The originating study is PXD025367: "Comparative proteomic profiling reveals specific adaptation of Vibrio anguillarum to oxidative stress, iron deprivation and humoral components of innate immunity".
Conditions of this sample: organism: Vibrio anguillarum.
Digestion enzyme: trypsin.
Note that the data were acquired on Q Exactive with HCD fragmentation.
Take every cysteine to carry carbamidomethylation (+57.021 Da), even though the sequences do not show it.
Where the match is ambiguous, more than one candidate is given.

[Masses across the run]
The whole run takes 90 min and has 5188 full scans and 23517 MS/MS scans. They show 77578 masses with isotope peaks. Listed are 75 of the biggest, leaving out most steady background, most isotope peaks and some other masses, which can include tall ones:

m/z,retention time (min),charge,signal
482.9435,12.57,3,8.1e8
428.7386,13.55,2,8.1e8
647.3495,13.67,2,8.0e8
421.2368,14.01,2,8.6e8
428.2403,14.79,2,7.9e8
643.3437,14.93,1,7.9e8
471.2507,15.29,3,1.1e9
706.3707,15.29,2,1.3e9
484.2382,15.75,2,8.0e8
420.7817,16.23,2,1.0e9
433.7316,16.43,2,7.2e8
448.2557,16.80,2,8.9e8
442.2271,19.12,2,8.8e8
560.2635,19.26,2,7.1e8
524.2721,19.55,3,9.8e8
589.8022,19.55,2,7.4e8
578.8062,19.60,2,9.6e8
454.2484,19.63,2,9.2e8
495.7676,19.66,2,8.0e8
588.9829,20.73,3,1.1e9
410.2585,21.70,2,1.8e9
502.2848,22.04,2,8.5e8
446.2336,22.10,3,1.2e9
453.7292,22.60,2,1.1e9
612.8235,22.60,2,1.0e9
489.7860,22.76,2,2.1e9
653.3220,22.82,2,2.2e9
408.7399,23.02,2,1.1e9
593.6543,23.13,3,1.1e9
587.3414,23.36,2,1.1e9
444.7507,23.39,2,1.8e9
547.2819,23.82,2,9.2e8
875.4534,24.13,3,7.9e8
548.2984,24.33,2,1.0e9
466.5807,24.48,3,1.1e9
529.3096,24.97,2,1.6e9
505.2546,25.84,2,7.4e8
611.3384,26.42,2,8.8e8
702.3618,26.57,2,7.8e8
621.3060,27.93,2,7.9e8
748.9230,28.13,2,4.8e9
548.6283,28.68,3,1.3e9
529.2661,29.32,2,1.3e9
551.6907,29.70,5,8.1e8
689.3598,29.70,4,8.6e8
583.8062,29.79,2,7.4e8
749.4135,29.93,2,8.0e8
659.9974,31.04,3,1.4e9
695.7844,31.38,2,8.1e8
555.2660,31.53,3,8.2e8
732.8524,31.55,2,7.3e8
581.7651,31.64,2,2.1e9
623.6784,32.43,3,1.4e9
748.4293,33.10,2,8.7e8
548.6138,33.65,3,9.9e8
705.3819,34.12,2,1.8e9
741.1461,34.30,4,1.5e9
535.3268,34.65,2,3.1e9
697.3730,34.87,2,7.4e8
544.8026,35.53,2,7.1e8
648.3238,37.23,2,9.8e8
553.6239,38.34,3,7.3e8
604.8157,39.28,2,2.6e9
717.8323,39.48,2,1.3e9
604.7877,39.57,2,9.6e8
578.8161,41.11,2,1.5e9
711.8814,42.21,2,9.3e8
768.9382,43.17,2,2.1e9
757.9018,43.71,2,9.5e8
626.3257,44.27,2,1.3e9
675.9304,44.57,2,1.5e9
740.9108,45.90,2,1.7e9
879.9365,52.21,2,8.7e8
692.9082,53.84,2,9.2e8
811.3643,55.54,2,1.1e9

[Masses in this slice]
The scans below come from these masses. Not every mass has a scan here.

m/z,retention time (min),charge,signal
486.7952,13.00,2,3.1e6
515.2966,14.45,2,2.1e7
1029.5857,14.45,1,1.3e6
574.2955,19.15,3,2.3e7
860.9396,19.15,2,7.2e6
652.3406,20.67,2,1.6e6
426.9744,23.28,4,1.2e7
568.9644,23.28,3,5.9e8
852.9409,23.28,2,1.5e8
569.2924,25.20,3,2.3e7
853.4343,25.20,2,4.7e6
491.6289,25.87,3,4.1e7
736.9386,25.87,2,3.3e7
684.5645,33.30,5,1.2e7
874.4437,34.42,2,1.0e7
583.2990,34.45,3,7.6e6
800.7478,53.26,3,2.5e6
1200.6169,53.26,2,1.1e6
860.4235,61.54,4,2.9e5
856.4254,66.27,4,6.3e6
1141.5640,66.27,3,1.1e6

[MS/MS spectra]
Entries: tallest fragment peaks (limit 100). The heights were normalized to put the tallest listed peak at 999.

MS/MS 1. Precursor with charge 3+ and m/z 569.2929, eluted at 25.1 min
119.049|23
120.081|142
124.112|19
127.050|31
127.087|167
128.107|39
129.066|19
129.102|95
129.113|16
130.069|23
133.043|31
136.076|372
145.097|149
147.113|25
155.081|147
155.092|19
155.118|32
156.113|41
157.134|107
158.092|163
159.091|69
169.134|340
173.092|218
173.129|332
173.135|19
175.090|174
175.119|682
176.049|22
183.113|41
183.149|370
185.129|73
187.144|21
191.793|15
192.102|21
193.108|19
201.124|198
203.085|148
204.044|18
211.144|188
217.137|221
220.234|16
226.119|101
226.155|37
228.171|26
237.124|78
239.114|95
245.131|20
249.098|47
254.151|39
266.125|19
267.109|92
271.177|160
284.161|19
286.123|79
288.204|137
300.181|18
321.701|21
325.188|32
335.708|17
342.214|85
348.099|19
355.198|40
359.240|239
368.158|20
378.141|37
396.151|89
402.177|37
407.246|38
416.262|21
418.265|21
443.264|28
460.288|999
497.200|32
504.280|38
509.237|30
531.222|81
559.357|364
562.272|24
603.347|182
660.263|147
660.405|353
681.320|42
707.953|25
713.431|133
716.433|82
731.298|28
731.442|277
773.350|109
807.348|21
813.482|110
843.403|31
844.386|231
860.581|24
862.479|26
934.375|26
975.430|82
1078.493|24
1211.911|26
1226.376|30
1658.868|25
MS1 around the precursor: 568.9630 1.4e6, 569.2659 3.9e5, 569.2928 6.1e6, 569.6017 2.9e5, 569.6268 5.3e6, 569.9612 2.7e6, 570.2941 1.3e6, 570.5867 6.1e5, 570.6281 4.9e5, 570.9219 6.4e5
Peaks accounted for: [(460.288, "y4"), (175.119, "y1"), (136.076, "immonium Y"), (559.357, "y5"), (660.405, "y6"), (173.129, "internal TV-CO"), (731.442, "y7"), (359.240, "y3"), (844.386, "b7"), (173.092, "internal AT"), (201.124, "internal TV"), (175.090, "internal AM-CO"), (158.092, "y1-NH3"), (271.177, "y2-NH3"), (145.097, "internal AT-CO"), (203.085, "internal AM"), (155.081, "internal AT-H2O"), (660.263, "b5"), (288.204, "y2"), (713.431, "y7-H2O"), (773.350, "b6"), (157.134, "internal IA-CO"), (239.114, "internal TH"), (267.109, "internal HQ(deam)"), (396.151, "internal HQ(deam)E"), (342.214, "y3-NH3"), (975.430, "b8"), (531.222, "b4"), (237.124, "a2"), (185.129, "internal IA"), (183.113, "internal TV-H2O"), (402.177, "b3"), (378.141, "internal HQ(deam)E-H2O"), (497.200, "internal THQ(deam)E"), (509.237, "internal HQ(deam)EI"), (443.264, "y4-NH3"), (862.479, "y8"), (321.701, "y6-H2O^2"), (368.158, "internal THQ(deam)"), (129.113, "immonium R")]
Candidate peptides:
#1 YTHQ(deam)EIAMATVTALR 0.99

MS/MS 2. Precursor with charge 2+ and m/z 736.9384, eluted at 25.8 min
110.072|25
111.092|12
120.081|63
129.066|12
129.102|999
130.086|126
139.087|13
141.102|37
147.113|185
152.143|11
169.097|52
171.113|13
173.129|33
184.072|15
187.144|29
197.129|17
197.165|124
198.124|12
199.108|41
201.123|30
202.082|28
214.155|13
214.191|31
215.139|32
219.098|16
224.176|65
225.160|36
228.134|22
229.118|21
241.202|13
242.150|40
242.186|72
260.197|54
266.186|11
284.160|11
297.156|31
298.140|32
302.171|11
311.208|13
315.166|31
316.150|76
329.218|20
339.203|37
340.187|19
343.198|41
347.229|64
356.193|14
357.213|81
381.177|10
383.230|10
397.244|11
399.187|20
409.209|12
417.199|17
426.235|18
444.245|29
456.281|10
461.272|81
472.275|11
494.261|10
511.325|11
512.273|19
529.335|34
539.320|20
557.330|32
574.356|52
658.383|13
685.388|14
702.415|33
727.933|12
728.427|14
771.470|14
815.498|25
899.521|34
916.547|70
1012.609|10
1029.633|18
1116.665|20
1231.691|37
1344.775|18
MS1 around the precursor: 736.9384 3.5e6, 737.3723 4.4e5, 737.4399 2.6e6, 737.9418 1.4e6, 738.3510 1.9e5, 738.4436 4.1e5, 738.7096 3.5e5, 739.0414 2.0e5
Peaks accounted for: [(129.102, "y1-H2O"), (147.113, "y1"), (130.086, "y1-NH3"), (461.272, "y4"), (357.213, "b3"), (316.150, "internal LDS"), (242.186, "b2"), (916.547, "y8"), (224.176, "b2-H2O"), (347.229, "y3"), (260.197, "y2"), (574.356, "y5"), (343.198, "y6-NH3^2"), (339.203, "b3-H2O"), (1231.691, "y11"), (225.160, "b2-NH3"), (899.521, "b8"), (529.335, "a5"), (702.415, "y6"), (298.140, "internal LDS-H2O"), (557.330, "b5"), (315.166, "internal INS"), (214.191, "a2"), (297.156, "internal INS-H2O"), (444.245, "b4"), (815.498, "y7"), (1116.665, "y10"), (329.218, "a3"), (539.320, "b5-H2O"), (340.187, "b3-NH3"), (1029.633, "y9"), (426.235, "b4-H2O"), (1344.775, "y12"), (417.199, "internal DSIT"), (728.427, "p-NH3^2"), (356.193, "internal QIN"), (685.388, "y6-NH3"), (658.383, "b6"), (727.933, "p-H2O^2"), (302.171, "internal SIT"), (284.160, "internal SIT-H2O"), (1012.609, "b9"), (456.281, "internal ITLQ")]
Candidate peptides:
#1 KLDSITLQINSLK 0.99

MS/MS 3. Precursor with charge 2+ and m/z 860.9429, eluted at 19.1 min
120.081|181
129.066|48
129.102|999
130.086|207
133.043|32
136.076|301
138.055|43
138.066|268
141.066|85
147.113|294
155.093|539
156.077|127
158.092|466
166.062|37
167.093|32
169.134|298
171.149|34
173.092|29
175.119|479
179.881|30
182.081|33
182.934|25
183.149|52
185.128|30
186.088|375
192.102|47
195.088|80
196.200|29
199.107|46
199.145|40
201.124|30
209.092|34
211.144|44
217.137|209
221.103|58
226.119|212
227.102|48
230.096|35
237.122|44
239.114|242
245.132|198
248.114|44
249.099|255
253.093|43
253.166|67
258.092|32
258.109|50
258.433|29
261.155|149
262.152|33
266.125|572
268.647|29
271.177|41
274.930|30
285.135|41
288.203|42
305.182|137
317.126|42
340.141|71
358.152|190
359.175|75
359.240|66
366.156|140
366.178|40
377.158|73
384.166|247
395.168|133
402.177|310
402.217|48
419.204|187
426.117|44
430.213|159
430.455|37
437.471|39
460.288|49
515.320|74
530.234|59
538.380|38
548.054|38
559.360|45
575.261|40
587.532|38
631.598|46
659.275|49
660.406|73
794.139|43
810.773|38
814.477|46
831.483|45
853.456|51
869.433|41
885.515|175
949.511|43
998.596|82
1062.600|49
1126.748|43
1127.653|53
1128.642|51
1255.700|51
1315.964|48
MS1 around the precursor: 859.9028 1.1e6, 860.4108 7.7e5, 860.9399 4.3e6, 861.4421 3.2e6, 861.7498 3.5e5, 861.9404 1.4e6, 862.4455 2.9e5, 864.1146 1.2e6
Compared with scan 1, the neutral mass is about 15.01 Da heavier. Shared peaks include scan 1's b3, y1, y2, y3, y4, y5 and y6.
Peaks accounted for: [(175.119, "y1"), (158.092, "y1-NH3"), (402.177, "b3"), (136.076, "immonium Y"), (384.166, "b3-H2O"), (885.515, "y9-CH4SO"), (395.168, "internal HQE"), (998.596, "y10-CH4SO"), (377.158, "internal HQE-H2O"), (660.406, "y6"), (359.240, "y3"), (530.234, "b4"), (1255.700, "y12-CH4SO"), (1062.600, "y10"), (460.288, "y4"), (659.275, "b5"), (814.477, "y8-CH4SO"), (559.360, "y5"), (237.122, "a2"), (949.511, "y9"), (288.203, "y2"), (271.177, "y2-NH3")]
Candidate peptides:
#1 YTHQEIAM(ox)ATVTALR 0.99

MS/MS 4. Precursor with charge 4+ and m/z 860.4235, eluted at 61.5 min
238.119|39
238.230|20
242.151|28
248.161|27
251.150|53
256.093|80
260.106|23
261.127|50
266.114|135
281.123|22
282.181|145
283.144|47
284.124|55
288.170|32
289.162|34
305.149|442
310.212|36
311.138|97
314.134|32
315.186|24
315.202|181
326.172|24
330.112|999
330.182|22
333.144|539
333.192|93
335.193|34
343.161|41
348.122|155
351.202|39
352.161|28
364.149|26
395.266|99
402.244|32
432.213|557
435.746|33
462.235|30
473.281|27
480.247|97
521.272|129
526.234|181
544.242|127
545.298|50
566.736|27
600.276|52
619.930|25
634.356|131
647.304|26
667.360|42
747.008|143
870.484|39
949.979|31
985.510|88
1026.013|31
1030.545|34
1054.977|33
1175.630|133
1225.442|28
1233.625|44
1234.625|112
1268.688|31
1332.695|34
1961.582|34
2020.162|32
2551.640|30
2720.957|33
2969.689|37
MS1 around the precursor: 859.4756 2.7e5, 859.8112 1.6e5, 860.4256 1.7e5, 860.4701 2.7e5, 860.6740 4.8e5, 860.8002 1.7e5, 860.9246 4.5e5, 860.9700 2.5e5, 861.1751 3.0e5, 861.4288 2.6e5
Peaks accounted for: [(330.112, "b3-H2O"), (348.122, "b3"), (634.356, "y5"), (521.272, "y4"), (544.242, "b5-H2O"), (333.192, "y2"), (985.510, "y8"), (284.124, "b3-CH4SO"), (1233.625, "y10"), (343.161, "internal LND"), (870.484, "y7"), (1332.695, "y11"), (435.746, "y7^2"), (352.161, "internal DHV"), (364.149, "internal TFD")]
Candidate peptides:
#1 EAM(ox)LTILNDLHEDDYFGIVTFDHVISTWK 0.90

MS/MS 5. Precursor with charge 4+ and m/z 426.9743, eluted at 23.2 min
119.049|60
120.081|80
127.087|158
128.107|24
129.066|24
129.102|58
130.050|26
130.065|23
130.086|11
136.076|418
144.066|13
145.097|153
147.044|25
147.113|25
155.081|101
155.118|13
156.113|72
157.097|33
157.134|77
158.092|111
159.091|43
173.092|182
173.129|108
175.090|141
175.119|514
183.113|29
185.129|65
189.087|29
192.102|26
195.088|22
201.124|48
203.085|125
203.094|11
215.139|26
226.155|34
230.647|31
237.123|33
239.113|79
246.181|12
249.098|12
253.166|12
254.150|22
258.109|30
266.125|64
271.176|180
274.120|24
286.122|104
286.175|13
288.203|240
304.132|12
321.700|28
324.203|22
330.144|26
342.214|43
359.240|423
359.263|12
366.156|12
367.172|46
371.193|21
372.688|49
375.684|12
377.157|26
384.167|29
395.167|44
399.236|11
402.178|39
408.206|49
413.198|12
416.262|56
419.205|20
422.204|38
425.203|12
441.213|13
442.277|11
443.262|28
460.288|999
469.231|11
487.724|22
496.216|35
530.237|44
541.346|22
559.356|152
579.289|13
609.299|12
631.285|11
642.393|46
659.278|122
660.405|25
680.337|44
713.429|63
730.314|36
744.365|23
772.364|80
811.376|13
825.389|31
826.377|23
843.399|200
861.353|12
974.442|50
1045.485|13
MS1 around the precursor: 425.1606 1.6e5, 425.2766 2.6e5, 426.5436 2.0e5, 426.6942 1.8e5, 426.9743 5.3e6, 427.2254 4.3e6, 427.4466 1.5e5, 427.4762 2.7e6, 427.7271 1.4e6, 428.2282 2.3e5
Compared with scan 1, this peptide measures about 0.99 Da lighter. The peaks in common include that scan's b3, y1, y2, y3, y4, y5 and y6. Moved by the same mass: that scan's b4 to 530.237, b5 to 659.278, b6 to 772.364, b7 to 843.399, b8 to 974.442.
Peaks accounted for: [(460.288, "y4"), (175.119, "y1"), (359.240, "y3"), (136.076, "immonium Y"), (288.203, "y2"), (843.399, "b7"), (173.092, "internal AT"), (271.176, "y2-NH3"), (145.097, "internal AT-CO"), (559.356, "y5"), (175.090, "internal AM-CO"), (203.085, "internal AM"), (659.278, "b5"), (158.092, "y1-NH3"), (173.129, "internal TV-CO"), (286.122, "internal MAT-H2O"), (155.081, "internal AT-H2O"), (772.364, "b6"), (239.113, "internal TH"), (157.134, "internal IA-CO"), (185.129, "internal IA"), (266.125, "internal HQ"), (713.429, "y7-H2O"), (974.442, "b8"), (201.124, "internal TV"), (642.393, "y6-H2O"), (367.172, "internal THQ"), (530.237, "b4"), (395.167, "internal HQE"), (342.214, "y3-NH3"), (402.178, "b3"), (422.204, "b7^2"), (496.216, "internal THQE"), (237.123, "a2"), (230.647, "y4^2"), (825.389, "b7-H2O"), (258.109, "internal QE"), (183.113, "internal TV-H2O"), (384.167, "b3-H2O"), (443.262, "y4-NH3"), (321.700, "y6-H2O^2"), (377.157, "internal HQE-H2O"), (330.144, "b5^2"), (660.405, "y6"), (274.120, "internal AMA"), (826.377, "b7-NH3"), (744.365, "a6"), (487.724, "b8^2"), (541.346, "y5-H2O"), (371.193, "internal QEI"), (286.175, "internal TAL"), (1045.485, "b9"), (304.132, "internal MAT"), (413.198, "b7-H2O^2"), (442.277, "y4-H2O"), (631.285, "a5")]
Candidate peptides:
#1 YTHQEIAMATVTALR 0.99

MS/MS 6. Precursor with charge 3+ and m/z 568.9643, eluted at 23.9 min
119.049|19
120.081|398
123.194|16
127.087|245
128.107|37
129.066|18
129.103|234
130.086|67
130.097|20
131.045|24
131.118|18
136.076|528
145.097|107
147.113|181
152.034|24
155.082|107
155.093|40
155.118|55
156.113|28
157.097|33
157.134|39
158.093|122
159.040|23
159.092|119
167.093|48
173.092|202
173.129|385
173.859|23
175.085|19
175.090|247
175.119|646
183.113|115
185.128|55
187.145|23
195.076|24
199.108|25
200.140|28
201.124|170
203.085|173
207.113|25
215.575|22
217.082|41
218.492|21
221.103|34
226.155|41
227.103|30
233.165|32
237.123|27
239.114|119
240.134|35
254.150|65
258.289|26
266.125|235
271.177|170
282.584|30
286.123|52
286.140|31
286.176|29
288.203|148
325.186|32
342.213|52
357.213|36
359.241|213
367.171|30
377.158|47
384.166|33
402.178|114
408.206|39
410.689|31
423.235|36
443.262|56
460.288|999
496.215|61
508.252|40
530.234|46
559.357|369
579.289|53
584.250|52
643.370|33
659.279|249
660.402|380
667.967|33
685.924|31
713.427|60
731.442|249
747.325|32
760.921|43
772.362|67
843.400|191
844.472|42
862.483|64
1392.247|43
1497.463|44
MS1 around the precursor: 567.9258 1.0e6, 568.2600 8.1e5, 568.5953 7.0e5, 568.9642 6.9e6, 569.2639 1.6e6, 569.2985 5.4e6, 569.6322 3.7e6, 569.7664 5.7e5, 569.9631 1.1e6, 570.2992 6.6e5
The same neutral mass as scan 5, in a different charge state. Shared peaks include that scan's b6, b7, y1, y2, y3, y4, y5 and y6.
Peaks accounted for: [(460.288, "y4"), (175.119, "y1"), (136.076, "immonium Y"), (173.129, "internal TV-CO"), (660.402, "y6"), (559.357, "y5"), (659.279, "b5"), (731.442, "y7"), (175.090, "internal AM-CO"), (266.125, "internal HQ"), (359.241, "y3"), (173.092, "internal AT"), (843.400, "b7"), (203.085, "internal AM"), (201.124, "internal TV"), (271.177, "y2-NH3"), (288.203, "y2"), (158.093, "y1-NH3"), (239.114, "internal TH"), (183.113, "internal TV-H2O"), (402.178, "b3"), (145.097, "internal AT-CO"), (155.082, "internal AT-H2O"), (772.362, "b6"), (862.483, "y8"), (496.215, "internal THQE"), (713.427, "y7-H2O"), (443.262, "y4-NH3"), (185.128, "internal IA"), (342.213, "y3-NH3"), (530.234, "b4"), (844.472, "y8-H2O"), (508.252, "internal HQEI"), (157.134, "internal IA-CO"), (423.235, "y8-NH3^2"), (221.103, "internal TH-H2O"), (384.166, "b3-H2O"), (367.171, "internal THQ"), (286.176, "internal TAL"), (237.123, "a2")]
Candidate peptides:
#1 YTHQEIAMATVTALR 0.99

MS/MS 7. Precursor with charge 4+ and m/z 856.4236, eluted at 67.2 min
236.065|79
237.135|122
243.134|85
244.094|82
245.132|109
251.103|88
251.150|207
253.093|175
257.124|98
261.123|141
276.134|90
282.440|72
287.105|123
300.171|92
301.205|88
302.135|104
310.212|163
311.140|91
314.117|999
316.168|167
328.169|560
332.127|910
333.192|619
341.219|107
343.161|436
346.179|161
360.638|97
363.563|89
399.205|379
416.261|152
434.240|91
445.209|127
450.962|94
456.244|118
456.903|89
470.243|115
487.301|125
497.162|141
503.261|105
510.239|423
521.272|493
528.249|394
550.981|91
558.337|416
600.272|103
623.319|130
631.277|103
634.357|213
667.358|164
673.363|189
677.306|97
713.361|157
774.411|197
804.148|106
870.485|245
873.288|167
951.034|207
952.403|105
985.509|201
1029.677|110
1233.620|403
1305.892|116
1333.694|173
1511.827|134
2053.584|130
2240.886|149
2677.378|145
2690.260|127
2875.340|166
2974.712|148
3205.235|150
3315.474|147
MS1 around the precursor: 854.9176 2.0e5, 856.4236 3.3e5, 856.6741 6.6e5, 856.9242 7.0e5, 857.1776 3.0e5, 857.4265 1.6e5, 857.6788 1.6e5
Compared with scan 4, this peptide measures about 16.00 Da lighter. Recurring here: that scan's y2, y4, y5, y7, y8 and y10. Moved by the same mass: scan 4's b3 to 332.127.
Peaks accounted for: [(314.117, "b3-H2O"), (332.127, "b3"), (333.192, "y2"), (328.169, "internal MLT-H2O"), (521.272, "y4"), (343.161, "internal LND"), (1233.620, "y10"), (528.249, "b5-H2O"), (870.485, "y7"), (634.357, "y5"), (985.509, "y8"), (316.168, "y2-NH3"), (346.179, "internal MLT"), (497.162, "internal HEDD"), (445.209, "b4"), (2690.260, "b23"), (456.244, "internal ILND"), (341.219, "internal ILN"), (503.261, "y4-H2O"), (434.240, "y3")]
Candidate peptides:
#1 EAMLTILNDLHEDDYFGIVTFDHVISTWK 0.90

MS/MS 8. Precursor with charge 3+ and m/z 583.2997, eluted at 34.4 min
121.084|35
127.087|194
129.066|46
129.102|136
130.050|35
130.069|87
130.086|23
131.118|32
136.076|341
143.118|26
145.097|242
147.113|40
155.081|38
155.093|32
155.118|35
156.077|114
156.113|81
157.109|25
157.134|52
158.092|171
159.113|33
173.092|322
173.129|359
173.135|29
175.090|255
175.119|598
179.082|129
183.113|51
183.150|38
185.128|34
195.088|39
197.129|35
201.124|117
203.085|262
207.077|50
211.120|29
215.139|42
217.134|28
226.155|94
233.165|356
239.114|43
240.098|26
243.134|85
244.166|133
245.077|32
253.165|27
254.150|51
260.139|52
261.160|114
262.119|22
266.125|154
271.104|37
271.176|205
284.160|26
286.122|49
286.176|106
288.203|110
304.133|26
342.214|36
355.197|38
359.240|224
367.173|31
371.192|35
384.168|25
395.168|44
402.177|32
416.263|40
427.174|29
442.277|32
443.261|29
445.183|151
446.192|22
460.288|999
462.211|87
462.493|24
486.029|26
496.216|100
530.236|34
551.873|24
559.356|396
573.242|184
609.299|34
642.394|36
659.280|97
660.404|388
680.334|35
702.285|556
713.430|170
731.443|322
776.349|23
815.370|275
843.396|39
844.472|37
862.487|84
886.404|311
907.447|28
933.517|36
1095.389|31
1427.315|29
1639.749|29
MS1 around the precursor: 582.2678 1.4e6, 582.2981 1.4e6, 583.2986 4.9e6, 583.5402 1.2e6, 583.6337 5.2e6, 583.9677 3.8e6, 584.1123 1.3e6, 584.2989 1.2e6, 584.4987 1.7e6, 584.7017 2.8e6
Relative to scan 6, the neutral mass is about 43.01 Da heavier. The peaks in common include that scan's y1, y2, y3, y4, y5, y6, y7 and y8. Shifted by that mass: scan 6's b3 to 445.183, b4 to 573.242, b5 to 702.285, b6 to 815.370, b7 to 886.404.
Peaks accounted for: [(460.288, "y4"), (175.119, "y1"), (702.285, "b5"), (559.356, "y5"), (660.404, "y6"), (173.129, "internal TV-CO"), (136.076, "immonium Y"), (173.092, "internal AT"), (731.443, "y7"), (886.404, "b7"), (815.370, "b6"), (203.085, "internal AM"), (175.090, "internal AM-CO"), (145.097, "internal AT-CO"), (359.240, "y3"), (271.176, "y2-NH3"), (573.242, "b4"), (158.092, "y1-NH3"), (713.430, "y7-H2O"), (266.125, "internal HQ"), (445.183, "b3"), (179.082, "a1"), (201.124, "internal TV"), (288.203, "y2"), (286.176, "internal TAL"), (496.216, "internal THQE"), (243.134, "internal EI"), (862.487, "y8"), (157.134, "internal IA-CO"), (183.113, "internal TV-H2O"), (207.077, "b1"), (286.122, "internal MAT-H2O"), (395.168, "internal HQE"), (239.114, "internal TH"), (215.139, "internal EI-CO"), (155.081, "internal AT-H2O"), (844.472, "y8-H2O"), (933.517, "y9"), (642.394, "y6-H2O"), (342.214, "y3-NH3"), (371.192, "internal QEI"), (185.128, "internal IA"), (442.277, "y4-H2O"), (367.173, "internal THQ"), (427.174, "b3-H2O"), (211.120, "internal TH-CO"), (443.261, "y4-NH3"), (304.133, "internal MAT"), (157.109, "y1-H2O")]
Candidate peptides:
#1 (carb)-YTHQEIAMATVTALR 0.90

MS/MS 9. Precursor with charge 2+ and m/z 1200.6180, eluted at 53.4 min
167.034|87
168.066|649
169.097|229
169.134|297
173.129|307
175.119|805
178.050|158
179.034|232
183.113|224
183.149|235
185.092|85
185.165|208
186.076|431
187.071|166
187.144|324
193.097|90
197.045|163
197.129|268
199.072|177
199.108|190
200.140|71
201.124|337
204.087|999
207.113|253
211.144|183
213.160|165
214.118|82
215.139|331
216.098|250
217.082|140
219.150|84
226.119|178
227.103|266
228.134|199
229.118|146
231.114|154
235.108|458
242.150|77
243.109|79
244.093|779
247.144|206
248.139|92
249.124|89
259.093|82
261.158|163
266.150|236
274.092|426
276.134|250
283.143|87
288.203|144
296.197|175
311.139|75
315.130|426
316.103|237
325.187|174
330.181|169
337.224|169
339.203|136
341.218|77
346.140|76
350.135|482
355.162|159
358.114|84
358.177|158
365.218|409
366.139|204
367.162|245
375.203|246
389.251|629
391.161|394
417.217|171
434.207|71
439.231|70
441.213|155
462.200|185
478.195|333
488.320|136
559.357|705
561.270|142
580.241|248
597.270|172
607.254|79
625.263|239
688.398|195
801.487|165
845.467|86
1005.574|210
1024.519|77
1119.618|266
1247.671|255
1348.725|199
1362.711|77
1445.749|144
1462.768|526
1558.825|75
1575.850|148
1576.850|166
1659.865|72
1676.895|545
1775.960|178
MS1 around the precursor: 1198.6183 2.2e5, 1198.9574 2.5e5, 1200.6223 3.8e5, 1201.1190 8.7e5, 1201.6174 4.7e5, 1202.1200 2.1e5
Peaks accounted for: [(175.119, "y1"), (559.357, "y5"), (389.251, "y3"), (1676.895, "y15"), (1462.768, "y13"), (350.135, "b3"), (235.108, "b2"), (315.130, "internal ADQ"), (391.161, "internal DQF"), (478.195, "b4"), (1119.618, "y10"), (1247.671, "y11"), (207.113, "a2"), (375.203, "internal QFV"), (625.263, "b5"), (1005.574, "y9"), (1348.725, "y12"), (688.398, "y6"), (462.200, "internal ADQF"), (1775.960, "y16"), (597.270, "a5"), (1576.850, "y14 isotope"), (801.487, "y7"), (1575.850, "y14"), (288.203, "y2"), (1445.749, "y13-NH3"), (488.320, "y4"), (607.254, "b5-H2O"), (1558.825, "y14-NH3"), (1659.865, "y15-NH3")]
Candidate peptides:
#1 YADQFVTLNTQNGFLEAVTLR 0.99

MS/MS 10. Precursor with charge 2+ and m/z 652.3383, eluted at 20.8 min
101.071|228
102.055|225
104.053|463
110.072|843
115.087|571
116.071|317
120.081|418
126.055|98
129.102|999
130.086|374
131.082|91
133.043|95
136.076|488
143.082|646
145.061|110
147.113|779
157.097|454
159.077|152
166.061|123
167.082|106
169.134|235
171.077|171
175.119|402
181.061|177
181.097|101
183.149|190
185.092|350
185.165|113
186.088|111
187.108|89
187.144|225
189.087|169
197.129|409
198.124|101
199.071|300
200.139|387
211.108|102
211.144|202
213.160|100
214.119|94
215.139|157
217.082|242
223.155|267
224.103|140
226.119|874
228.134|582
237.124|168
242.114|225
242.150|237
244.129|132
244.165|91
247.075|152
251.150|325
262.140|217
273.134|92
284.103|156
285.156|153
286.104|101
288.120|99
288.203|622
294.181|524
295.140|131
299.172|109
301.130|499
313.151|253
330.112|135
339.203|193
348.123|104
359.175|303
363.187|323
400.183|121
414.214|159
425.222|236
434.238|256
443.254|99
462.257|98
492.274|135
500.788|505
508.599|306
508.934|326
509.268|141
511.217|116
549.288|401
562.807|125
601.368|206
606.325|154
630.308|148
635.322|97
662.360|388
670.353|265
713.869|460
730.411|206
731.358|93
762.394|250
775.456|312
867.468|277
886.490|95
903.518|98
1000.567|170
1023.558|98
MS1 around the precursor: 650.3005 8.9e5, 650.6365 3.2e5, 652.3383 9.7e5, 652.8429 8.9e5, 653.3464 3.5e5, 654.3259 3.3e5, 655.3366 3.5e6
Peaks accounted for: [(129.102, "y1-H2O"), (147.113, "y1"), (500.788, "y9^2"), (549.288, "y5"), (130.086, "y1-NH3"), (363.187, "y3"), (775.456, "y7"), (199.071, "b2-H2O"), (313.151, "internal SPQ"), (217.082, "b2"), (101.071, "immonium Q"), (102.055, "a1"), (262.140, "y2"), (339.203, "internal PQL"), (1000.567, "y9"), (189.087, "a2"), (492.274, "y9-NH3^2"), (244.129, "y2-H2O"), (295.140, "internal SPQ-H2O"), (400.183, "internal SSPQ"), (511.217, "b5-H2O"), (286.104, "b3-H2O"), (443.254, "y8-H2O^2"), (462.257, "y4"), (903.518, "y8"), (886.490, "y8-NH3")]
Candidate peptides:
#1 ESSPQLLSVTDK 0.90

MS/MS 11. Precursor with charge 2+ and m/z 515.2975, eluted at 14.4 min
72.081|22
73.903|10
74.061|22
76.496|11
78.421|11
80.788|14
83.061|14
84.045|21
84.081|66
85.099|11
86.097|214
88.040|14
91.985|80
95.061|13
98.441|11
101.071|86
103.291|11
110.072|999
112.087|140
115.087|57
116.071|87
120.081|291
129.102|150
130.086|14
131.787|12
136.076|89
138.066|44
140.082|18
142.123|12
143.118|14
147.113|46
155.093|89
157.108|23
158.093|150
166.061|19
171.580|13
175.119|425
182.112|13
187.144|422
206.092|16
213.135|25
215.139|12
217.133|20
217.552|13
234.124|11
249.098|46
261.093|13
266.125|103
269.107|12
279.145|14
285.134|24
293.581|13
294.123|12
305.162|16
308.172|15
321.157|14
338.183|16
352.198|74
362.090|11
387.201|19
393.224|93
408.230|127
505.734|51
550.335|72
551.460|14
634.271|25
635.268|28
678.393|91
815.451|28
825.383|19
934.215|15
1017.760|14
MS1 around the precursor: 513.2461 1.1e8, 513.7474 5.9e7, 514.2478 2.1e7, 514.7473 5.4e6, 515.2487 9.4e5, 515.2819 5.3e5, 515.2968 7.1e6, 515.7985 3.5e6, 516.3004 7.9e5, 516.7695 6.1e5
Peaks accounted for: [(110.072, "immonium H"), (175.119, "y1"), (187.144, "a2"), (86.097, "immonium L/I"), (158.093, "y1-NH3"), (112.087, "immonium R-NH3"), (408.230, "y6^2"), (266.125, "internal HQ"), (678.393, "y5"), (136.076, "immonium Y"), (101.071, "immonium Q"), (352.198, "b3"), (550.335, "y4"), (815.451, "y6"), (157.108, "y1-H2O"), (74.061, "a1"), (72.081, "immonium V"), (84.045, "immonium Q-NH3"), (338.183, "y2"), (321.157, "y2-NH3"), (215.139, "b2")]
Candidate peptides:
#1 TIHQVLYR 0.95

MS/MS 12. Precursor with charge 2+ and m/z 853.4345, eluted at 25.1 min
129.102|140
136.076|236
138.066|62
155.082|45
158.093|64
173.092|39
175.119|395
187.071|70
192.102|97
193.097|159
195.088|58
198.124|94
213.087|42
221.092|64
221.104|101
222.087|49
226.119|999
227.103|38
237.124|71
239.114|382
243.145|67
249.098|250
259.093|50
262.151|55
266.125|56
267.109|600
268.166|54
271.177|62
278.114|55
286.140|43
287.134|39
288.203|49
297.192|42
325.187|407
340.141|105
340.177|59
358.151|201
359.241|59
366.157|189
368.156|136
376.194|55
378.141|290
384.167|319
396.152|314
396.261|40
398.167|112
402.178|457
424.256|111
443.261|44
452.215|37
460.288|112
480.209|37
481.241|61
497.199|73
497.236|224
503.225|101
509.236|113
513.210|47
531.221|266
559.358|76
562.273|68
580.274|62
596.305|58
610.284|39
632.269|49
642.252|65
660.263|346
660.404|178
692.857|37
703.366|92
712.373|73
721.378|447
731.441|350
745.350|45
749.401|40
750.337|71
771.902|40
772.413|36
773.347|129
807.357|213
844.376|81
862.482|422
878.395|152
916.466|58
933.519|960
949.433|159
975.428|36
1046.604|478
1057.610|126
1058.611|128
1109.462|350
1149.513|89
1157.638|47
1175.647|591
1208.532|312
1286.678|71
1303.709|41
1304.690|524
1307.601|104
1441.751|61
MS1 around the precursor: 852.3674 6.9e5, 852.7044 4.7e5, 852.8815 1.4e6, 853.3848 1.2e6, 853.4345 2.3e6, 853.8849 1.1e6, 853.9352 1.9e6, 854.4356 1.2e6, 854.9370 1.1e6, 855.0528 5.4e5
Same neutral mass as scan 1, in a different charge state and at about the same time. Recurring here: scan 1's y1, y2, y3, y4, y5, y6, y7 and y8.
Peaks accounted for: [(933.519, "y9"), (267.109, "internal HQ(deam)"), (1175.647, "y11"), (1304.690, "y12"), (1046.604, "y10"), (402.178, "b3"), (721.378, "y13^2"), (862.482, "y8"), (175.119, "y1"), (239.114, "internal TH"), (731.441, "y7"), (660.263, "b5"), (384.167, "b3-H2O"), (396.152, "internal HQ(deam)E"), (378.141, "internal HQ(deam)E-H2O"), (531.221, "b4"), (136.076, "immonium Y"), (660.404, "y6"), (368.156, "internal THQ(deam)"), (773.347, "b6"), (509.236, "internal HQ(deam)EI"), (460.288, "y4"), (221.104, "internal TH-H2O"), (503.225, "a4"), (559.358, "y5"), (497.199, "internal THQ(deam)E"), (712.373, "y13-H2O^2"), (237.124, "a2"), (1286.678, "y12-H2O"), (642.252, "b5-H2O"), (158.093, "y1-NH3"), (271.177, "y2-NH3"), (1441.751, "y13"), (359.241, "y3"), (259.093, "internal Q(deam)E"), (288.203, "y2"), (632.269, "a5"), (1157.638, "y11-H2O"), (513.210, "b4-H2O"), (155.082, "internal AT-H2O"), (745.350, "a6"), (443.261, "y4-NH3"), (771.902, "y14^2"), (173.092, "internal AT"), (975.428, "b8")]
Candidate peptides:
#1 YTHQ(deam)EIAMATVTALR 0.99

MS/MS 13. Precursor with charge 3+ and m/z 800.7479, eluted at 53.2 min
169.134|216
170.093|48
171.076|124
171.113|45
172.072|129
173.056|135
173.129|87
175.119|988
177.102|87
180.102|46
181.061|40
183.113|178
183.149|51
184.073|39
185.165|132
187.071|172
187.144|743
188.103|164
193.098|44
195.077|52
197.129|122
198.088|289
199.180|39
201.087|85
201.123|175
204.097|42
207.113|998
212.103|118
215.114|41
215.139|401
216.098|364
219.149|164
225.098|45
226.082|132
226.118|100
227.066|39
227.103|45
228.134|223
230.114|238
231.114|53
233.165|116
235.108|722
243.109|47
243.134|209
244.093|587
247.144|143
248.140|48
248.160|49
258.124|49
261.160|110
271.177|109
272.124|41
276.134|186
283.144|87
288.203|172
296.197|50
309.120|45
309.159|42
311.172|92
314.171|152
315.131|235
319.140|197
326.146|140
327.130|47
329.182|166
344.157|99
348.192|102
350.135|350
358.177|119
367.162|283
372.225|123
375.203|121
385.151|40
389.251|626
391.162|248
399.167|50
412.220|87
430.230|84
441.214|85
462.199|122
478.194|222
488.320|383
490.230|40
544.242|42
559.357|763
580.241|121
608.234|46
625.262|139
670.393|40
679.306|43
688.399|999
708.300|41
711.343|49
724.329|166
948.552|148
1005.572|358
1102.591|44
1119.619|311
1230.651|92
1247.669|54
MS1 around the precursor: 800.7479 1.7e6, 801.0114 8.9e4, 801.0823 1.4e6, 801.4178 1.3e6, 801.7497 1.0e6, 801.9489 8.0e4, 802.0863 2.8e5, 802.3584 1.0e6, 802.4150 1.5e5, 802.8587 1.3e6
The same neutral mass as scan 9, at another charge and at about the same time. Recurring here: that scan's y2, y3, y4, y5, y6, y9, y10 and y11.
Peaks accounted for: [(688.399, "y6"), (207.113, "a2"), (175.119, "y1"), (559.357, "y5"), (187.144, "internal TL-CO"), (235.108, "b2"), (389.251, "y3"), (244.093, "internal DQ"), (215.139, "internal TL"), (488.320, "y4"), (216.098, "internal NT"), (1005.572, "y9"), (350.135, "b3"), (1119.619, "y10"), (198.088, "internal NT-H2O"), (391.162, "internal DQF"), (230.114, "internal TQ"), (315.131, "internal ADQ"), (228.134, "internal LN"), (478.194, "b4"), (243.134, "internal LE"), (319.140, "internal NGF"), (276.134, "internal QF"), (183.113, "internal VT-H2O"), (201.123, "internal VT"), (187.071, "internal AD"), (288.203, "y2"), (724.329, "b6"), (329.182, "internal TLN"), (188.103, "internal NT-CO"), (219.149, "internal FV-CO"), (314.171, "internal LEA"), (948.552, "y8"), (247.144, "internal FV"), (326.146, "internal NTQ-H2O"), (625.262, "b5"), (172.072, "internal NG"), (372.225, "y3-NH3"), (197.129, "internal TL-H2O"), (462.199, "internal ADQF"), (375.203, "internal QFV"), (212.103, "internal TQ-H2O"), (233.165, "internal FL-CO"), (261.160, "internal FL"), (271.177, "y2-NH3"), (348.192, "internal FVT"), (344.157, "internal NTQ"), (1230.651, "y11-NH3"), (311.172, "internal TLN-H2O"), (173.129, "internal VT-CO"), (201.087, "internal EA"), (430.230, "internal TLNT"), (1247.669, "y11"), (248.140, "internal QF-CO"), (243.109, "internal QN"), (608.234, "b5-NH3"), (171.113, "internal AV"), (1102.591, "y10-NH3"), (215.114, "internal QN-CO"), (490.230, "internal DQFV"), (670.393, "y6-H2O")]
Candidate peptides:
#1 YADQFVTLNTQNGFLEAVTLR 0.99

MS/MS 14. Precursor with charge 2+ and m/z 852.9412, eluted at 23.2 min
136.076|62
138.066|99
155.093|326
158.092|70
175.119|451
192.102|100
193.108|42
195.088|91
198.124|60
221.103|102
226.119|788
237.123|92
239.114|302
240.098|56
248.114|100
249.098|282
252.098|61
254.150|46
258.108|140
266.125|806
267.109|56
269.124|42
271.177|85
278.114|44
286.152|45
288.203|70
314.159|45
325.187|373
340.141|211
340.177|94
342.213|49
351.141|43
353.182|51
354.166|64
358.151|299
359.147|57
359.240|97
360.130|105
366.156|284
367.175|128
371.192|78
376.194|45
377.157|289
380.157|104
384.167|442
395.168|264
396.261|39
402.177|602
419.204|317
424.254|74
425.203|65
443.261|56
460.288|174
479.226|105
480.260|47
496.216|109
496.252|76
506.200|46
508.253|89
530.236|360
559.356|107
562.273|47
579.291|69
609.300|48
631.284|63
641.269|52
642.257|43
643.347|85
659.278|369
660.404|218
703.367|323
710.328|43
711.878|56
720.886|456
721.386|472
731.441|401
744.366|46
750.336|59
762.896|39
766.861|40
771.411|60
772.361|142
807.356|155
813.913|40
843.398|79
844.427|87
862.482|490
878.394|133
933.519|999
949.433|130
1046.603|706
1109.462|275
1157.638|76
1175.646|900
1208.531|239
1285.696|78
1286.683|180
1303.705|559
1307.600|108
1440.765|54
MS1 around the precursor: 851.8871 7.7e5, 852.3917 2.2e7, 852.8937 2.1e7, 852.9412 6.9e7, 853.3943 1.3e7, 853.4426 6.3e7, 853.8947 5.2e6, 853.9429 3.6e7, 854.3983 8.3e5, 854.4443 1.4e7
Same neutral mass as scan 5, in a different charge state and at about the same time. The peaks in common include that scan's b6, b7, y1, y2, y3, y4, y5 and y6.
Peaks accounted for: [(933.519, "y9"), (1175.646, "y11"), (266.125, "internal HQ"), (1046.603, "y10"), (402.177, "b3"), (1303.705, "y12"), (862.482, "y8"), (721.386, "y13^2 isotope"), (720.886, "y13^2"), (175.119, "y1"), (384.167, "b3-H2O"), (731.441, "y7"), (659.278, "b5"), (530.236, "b4"), (239.114, "internal TH"), (377.157, "internal HQE-H2O"), (395.168, "internal HQE"), (660.404, "y6"), (1286.683, "y12-NH3"), (460.288, "y4"), (772.361, "b6"), (258.108, "internal QE"), (367.175, "internal THQ"), (496.216, "internal THQE"), (559.356, "y5"), (221.103, "internal TH-H2O"), (359.240, "y3"), (237.123, "a2"), (508.253, "internal HQEI"), (844.427, "p-NH3^2"), (271.177, "y2-NH3"), (643.347, "y12-H2O^2"), (843.398, "b7"), (1285.696, "y12-H2O"), (371.192, "internal QEI"), (1157.638, "y11-H2O"), (158.092, "y1-NH3"), (288.203, "y2"), (631.284, "a5"), (136.076, "immonium Y"), (771.411, "y14^2"), (443.261, "y4-NH3"), (240.098, "internal QE-H2O"), (711.878, "y13-H2O^2"), (1440.765, "y13"), (641.269, "b5-H2O"), (353.182, "internal QEI-H2O"), (342.213, "y3-NH3"), (744.366, "a6"), (642.257, "b5-NH3"), (762.896, "y14-NH3^2")]
Candidate peptides:
#1 YTHQEIAMATVTALR 0.99
Probably co-isolated: GNPQVVCAAGGMWNSR/2 at m/z 852.39, with b3 269.124, y3 376.194, b5 496.252, y4 562.273, y6 750.336, y7 807.356, y8 878.394, y9 949.433, y10 1109.462, y11 1208.531, y12 1307.600

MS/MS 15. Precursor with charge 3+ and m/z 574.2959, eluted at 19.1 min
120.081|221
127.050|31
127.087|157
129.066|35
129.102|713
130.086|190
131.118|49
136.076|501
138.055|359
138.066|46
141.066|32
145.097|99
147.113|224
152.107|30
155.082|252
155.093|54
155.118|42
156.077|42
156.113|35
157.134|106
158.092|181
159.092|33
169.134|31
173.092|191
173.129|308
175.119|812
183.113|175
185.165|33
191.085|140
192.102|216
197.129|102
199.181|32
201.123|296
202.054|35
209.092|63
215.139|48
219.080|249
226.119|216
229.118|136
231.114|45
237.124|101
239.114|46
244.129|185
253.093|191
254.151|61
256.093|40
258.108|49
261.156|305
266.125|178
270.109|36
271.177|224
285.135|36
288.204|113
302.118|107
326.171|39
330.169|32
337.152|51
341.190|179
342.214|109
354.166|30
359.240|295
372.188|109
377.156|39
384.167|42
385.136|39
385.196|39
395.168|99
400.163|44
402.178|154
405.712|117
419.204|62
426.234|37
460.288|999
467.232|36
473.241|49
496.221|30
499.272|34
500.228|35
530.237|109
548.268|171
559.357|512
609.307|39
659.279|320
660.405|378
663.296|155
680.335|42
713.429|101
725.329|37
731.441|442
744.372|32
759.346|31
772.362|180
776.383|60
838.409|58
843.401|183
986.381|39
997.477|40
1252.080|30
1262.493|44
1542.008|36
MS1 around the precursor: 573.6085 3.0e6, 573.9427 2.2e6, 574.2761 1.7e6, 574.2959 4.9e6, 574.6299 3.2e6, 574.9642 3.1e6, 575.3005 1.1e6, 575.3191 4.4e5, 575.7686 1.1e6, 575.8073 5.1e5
Same neutral mass as scan 3, at another charge and at about the same time. Shared peaks include that scan's b4, b5, y1, y2, y3, y4, y5 and y6.
Peaks accounted for: [(460.288, "y4"), (175.119, "y1"), (559.357, "y5"), (136.076, "immonium Y"), (731.441, "y7"), (660.405, "y6"), (659.279, "b5"), (173.129, "internal TV-CO"), (201.123, "internal TV"), (359.240, "y3"), (155.082, "internal AT-H2O"), (219.080, "internal AM(ox)"), (271.177, "y2-NH3"), (173.092, "internal AT"), (843.401, "b7"), (158.092, "y1-NH3"), (772.362, "b6"), (266.125, "internal HQ"), (183.113, "internal TV-H2O"), (402.178, "b3"), (191.085, "internal AM(ox)-CO"), (288.204, "y2"), (342.214, "y3-NH3"), (530.237, "b4"), (713.429, "y7-H2O"), (237.124, "a2"), (145.097, "internal AT-CO"), (395.168, "internal HQE"), (258.108, "internal QE"), (239.114, "internal TH"), (384.167, "b3-H2O"), (997.477, "b9-CH4SO"), (377.156, "internal HQE-H2O"), (744.372, "a6")]
Candidate peptides:
#1 YTHQEIAM(ox)ATVTALR 0.99

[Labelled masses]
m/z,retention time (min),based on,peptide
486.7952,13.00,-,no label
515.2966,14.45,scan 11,TIHQVLYR
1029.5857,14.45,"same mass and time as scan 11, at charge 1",TIHQVLYR
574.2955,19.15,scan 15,YTHQEIAM(ox)ATVTALR
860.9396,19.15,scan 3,YTHQEIAM(ox)ATVTALR
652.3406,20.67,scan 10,ESSPQLLSVTDK
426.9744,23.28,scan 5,YTHQEIAMATVTALR
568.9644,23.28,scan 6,YTHQEIAMATVTALR
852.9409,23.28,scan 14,YTHQEIAMATVTALR
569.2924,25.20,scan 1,YTHQ(deam)EIAMATVTALR
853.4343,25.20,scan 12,YTHQ(deam)EIAMATVTALR
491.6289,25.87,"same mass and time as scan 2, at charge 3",KLDSITLQINSLK
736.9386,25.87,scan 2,KLDSITLQINSLK
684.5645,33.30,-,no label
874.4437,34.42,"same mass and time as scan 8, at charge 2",(carb)-YTHQEIAMATVTALR
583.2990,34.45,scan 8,(carb)-YTHQEIAMATVTALR
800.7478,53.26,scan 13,YADQFVTLNTQNGFLEAVTLR
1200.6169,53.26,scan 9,YADQFVTLNTQNGFLEAVTLR
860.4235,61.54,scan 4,EAM(ox)LTILNDLHEDDYFGIVTFDHVISTWK
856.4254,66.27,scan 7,EAMLTILNDLHEDDYFGIVTFDHVISTWK
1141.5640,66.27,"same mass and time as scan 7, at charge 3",EAMLTILNDLHEDDYFGIVTFDHVISTWK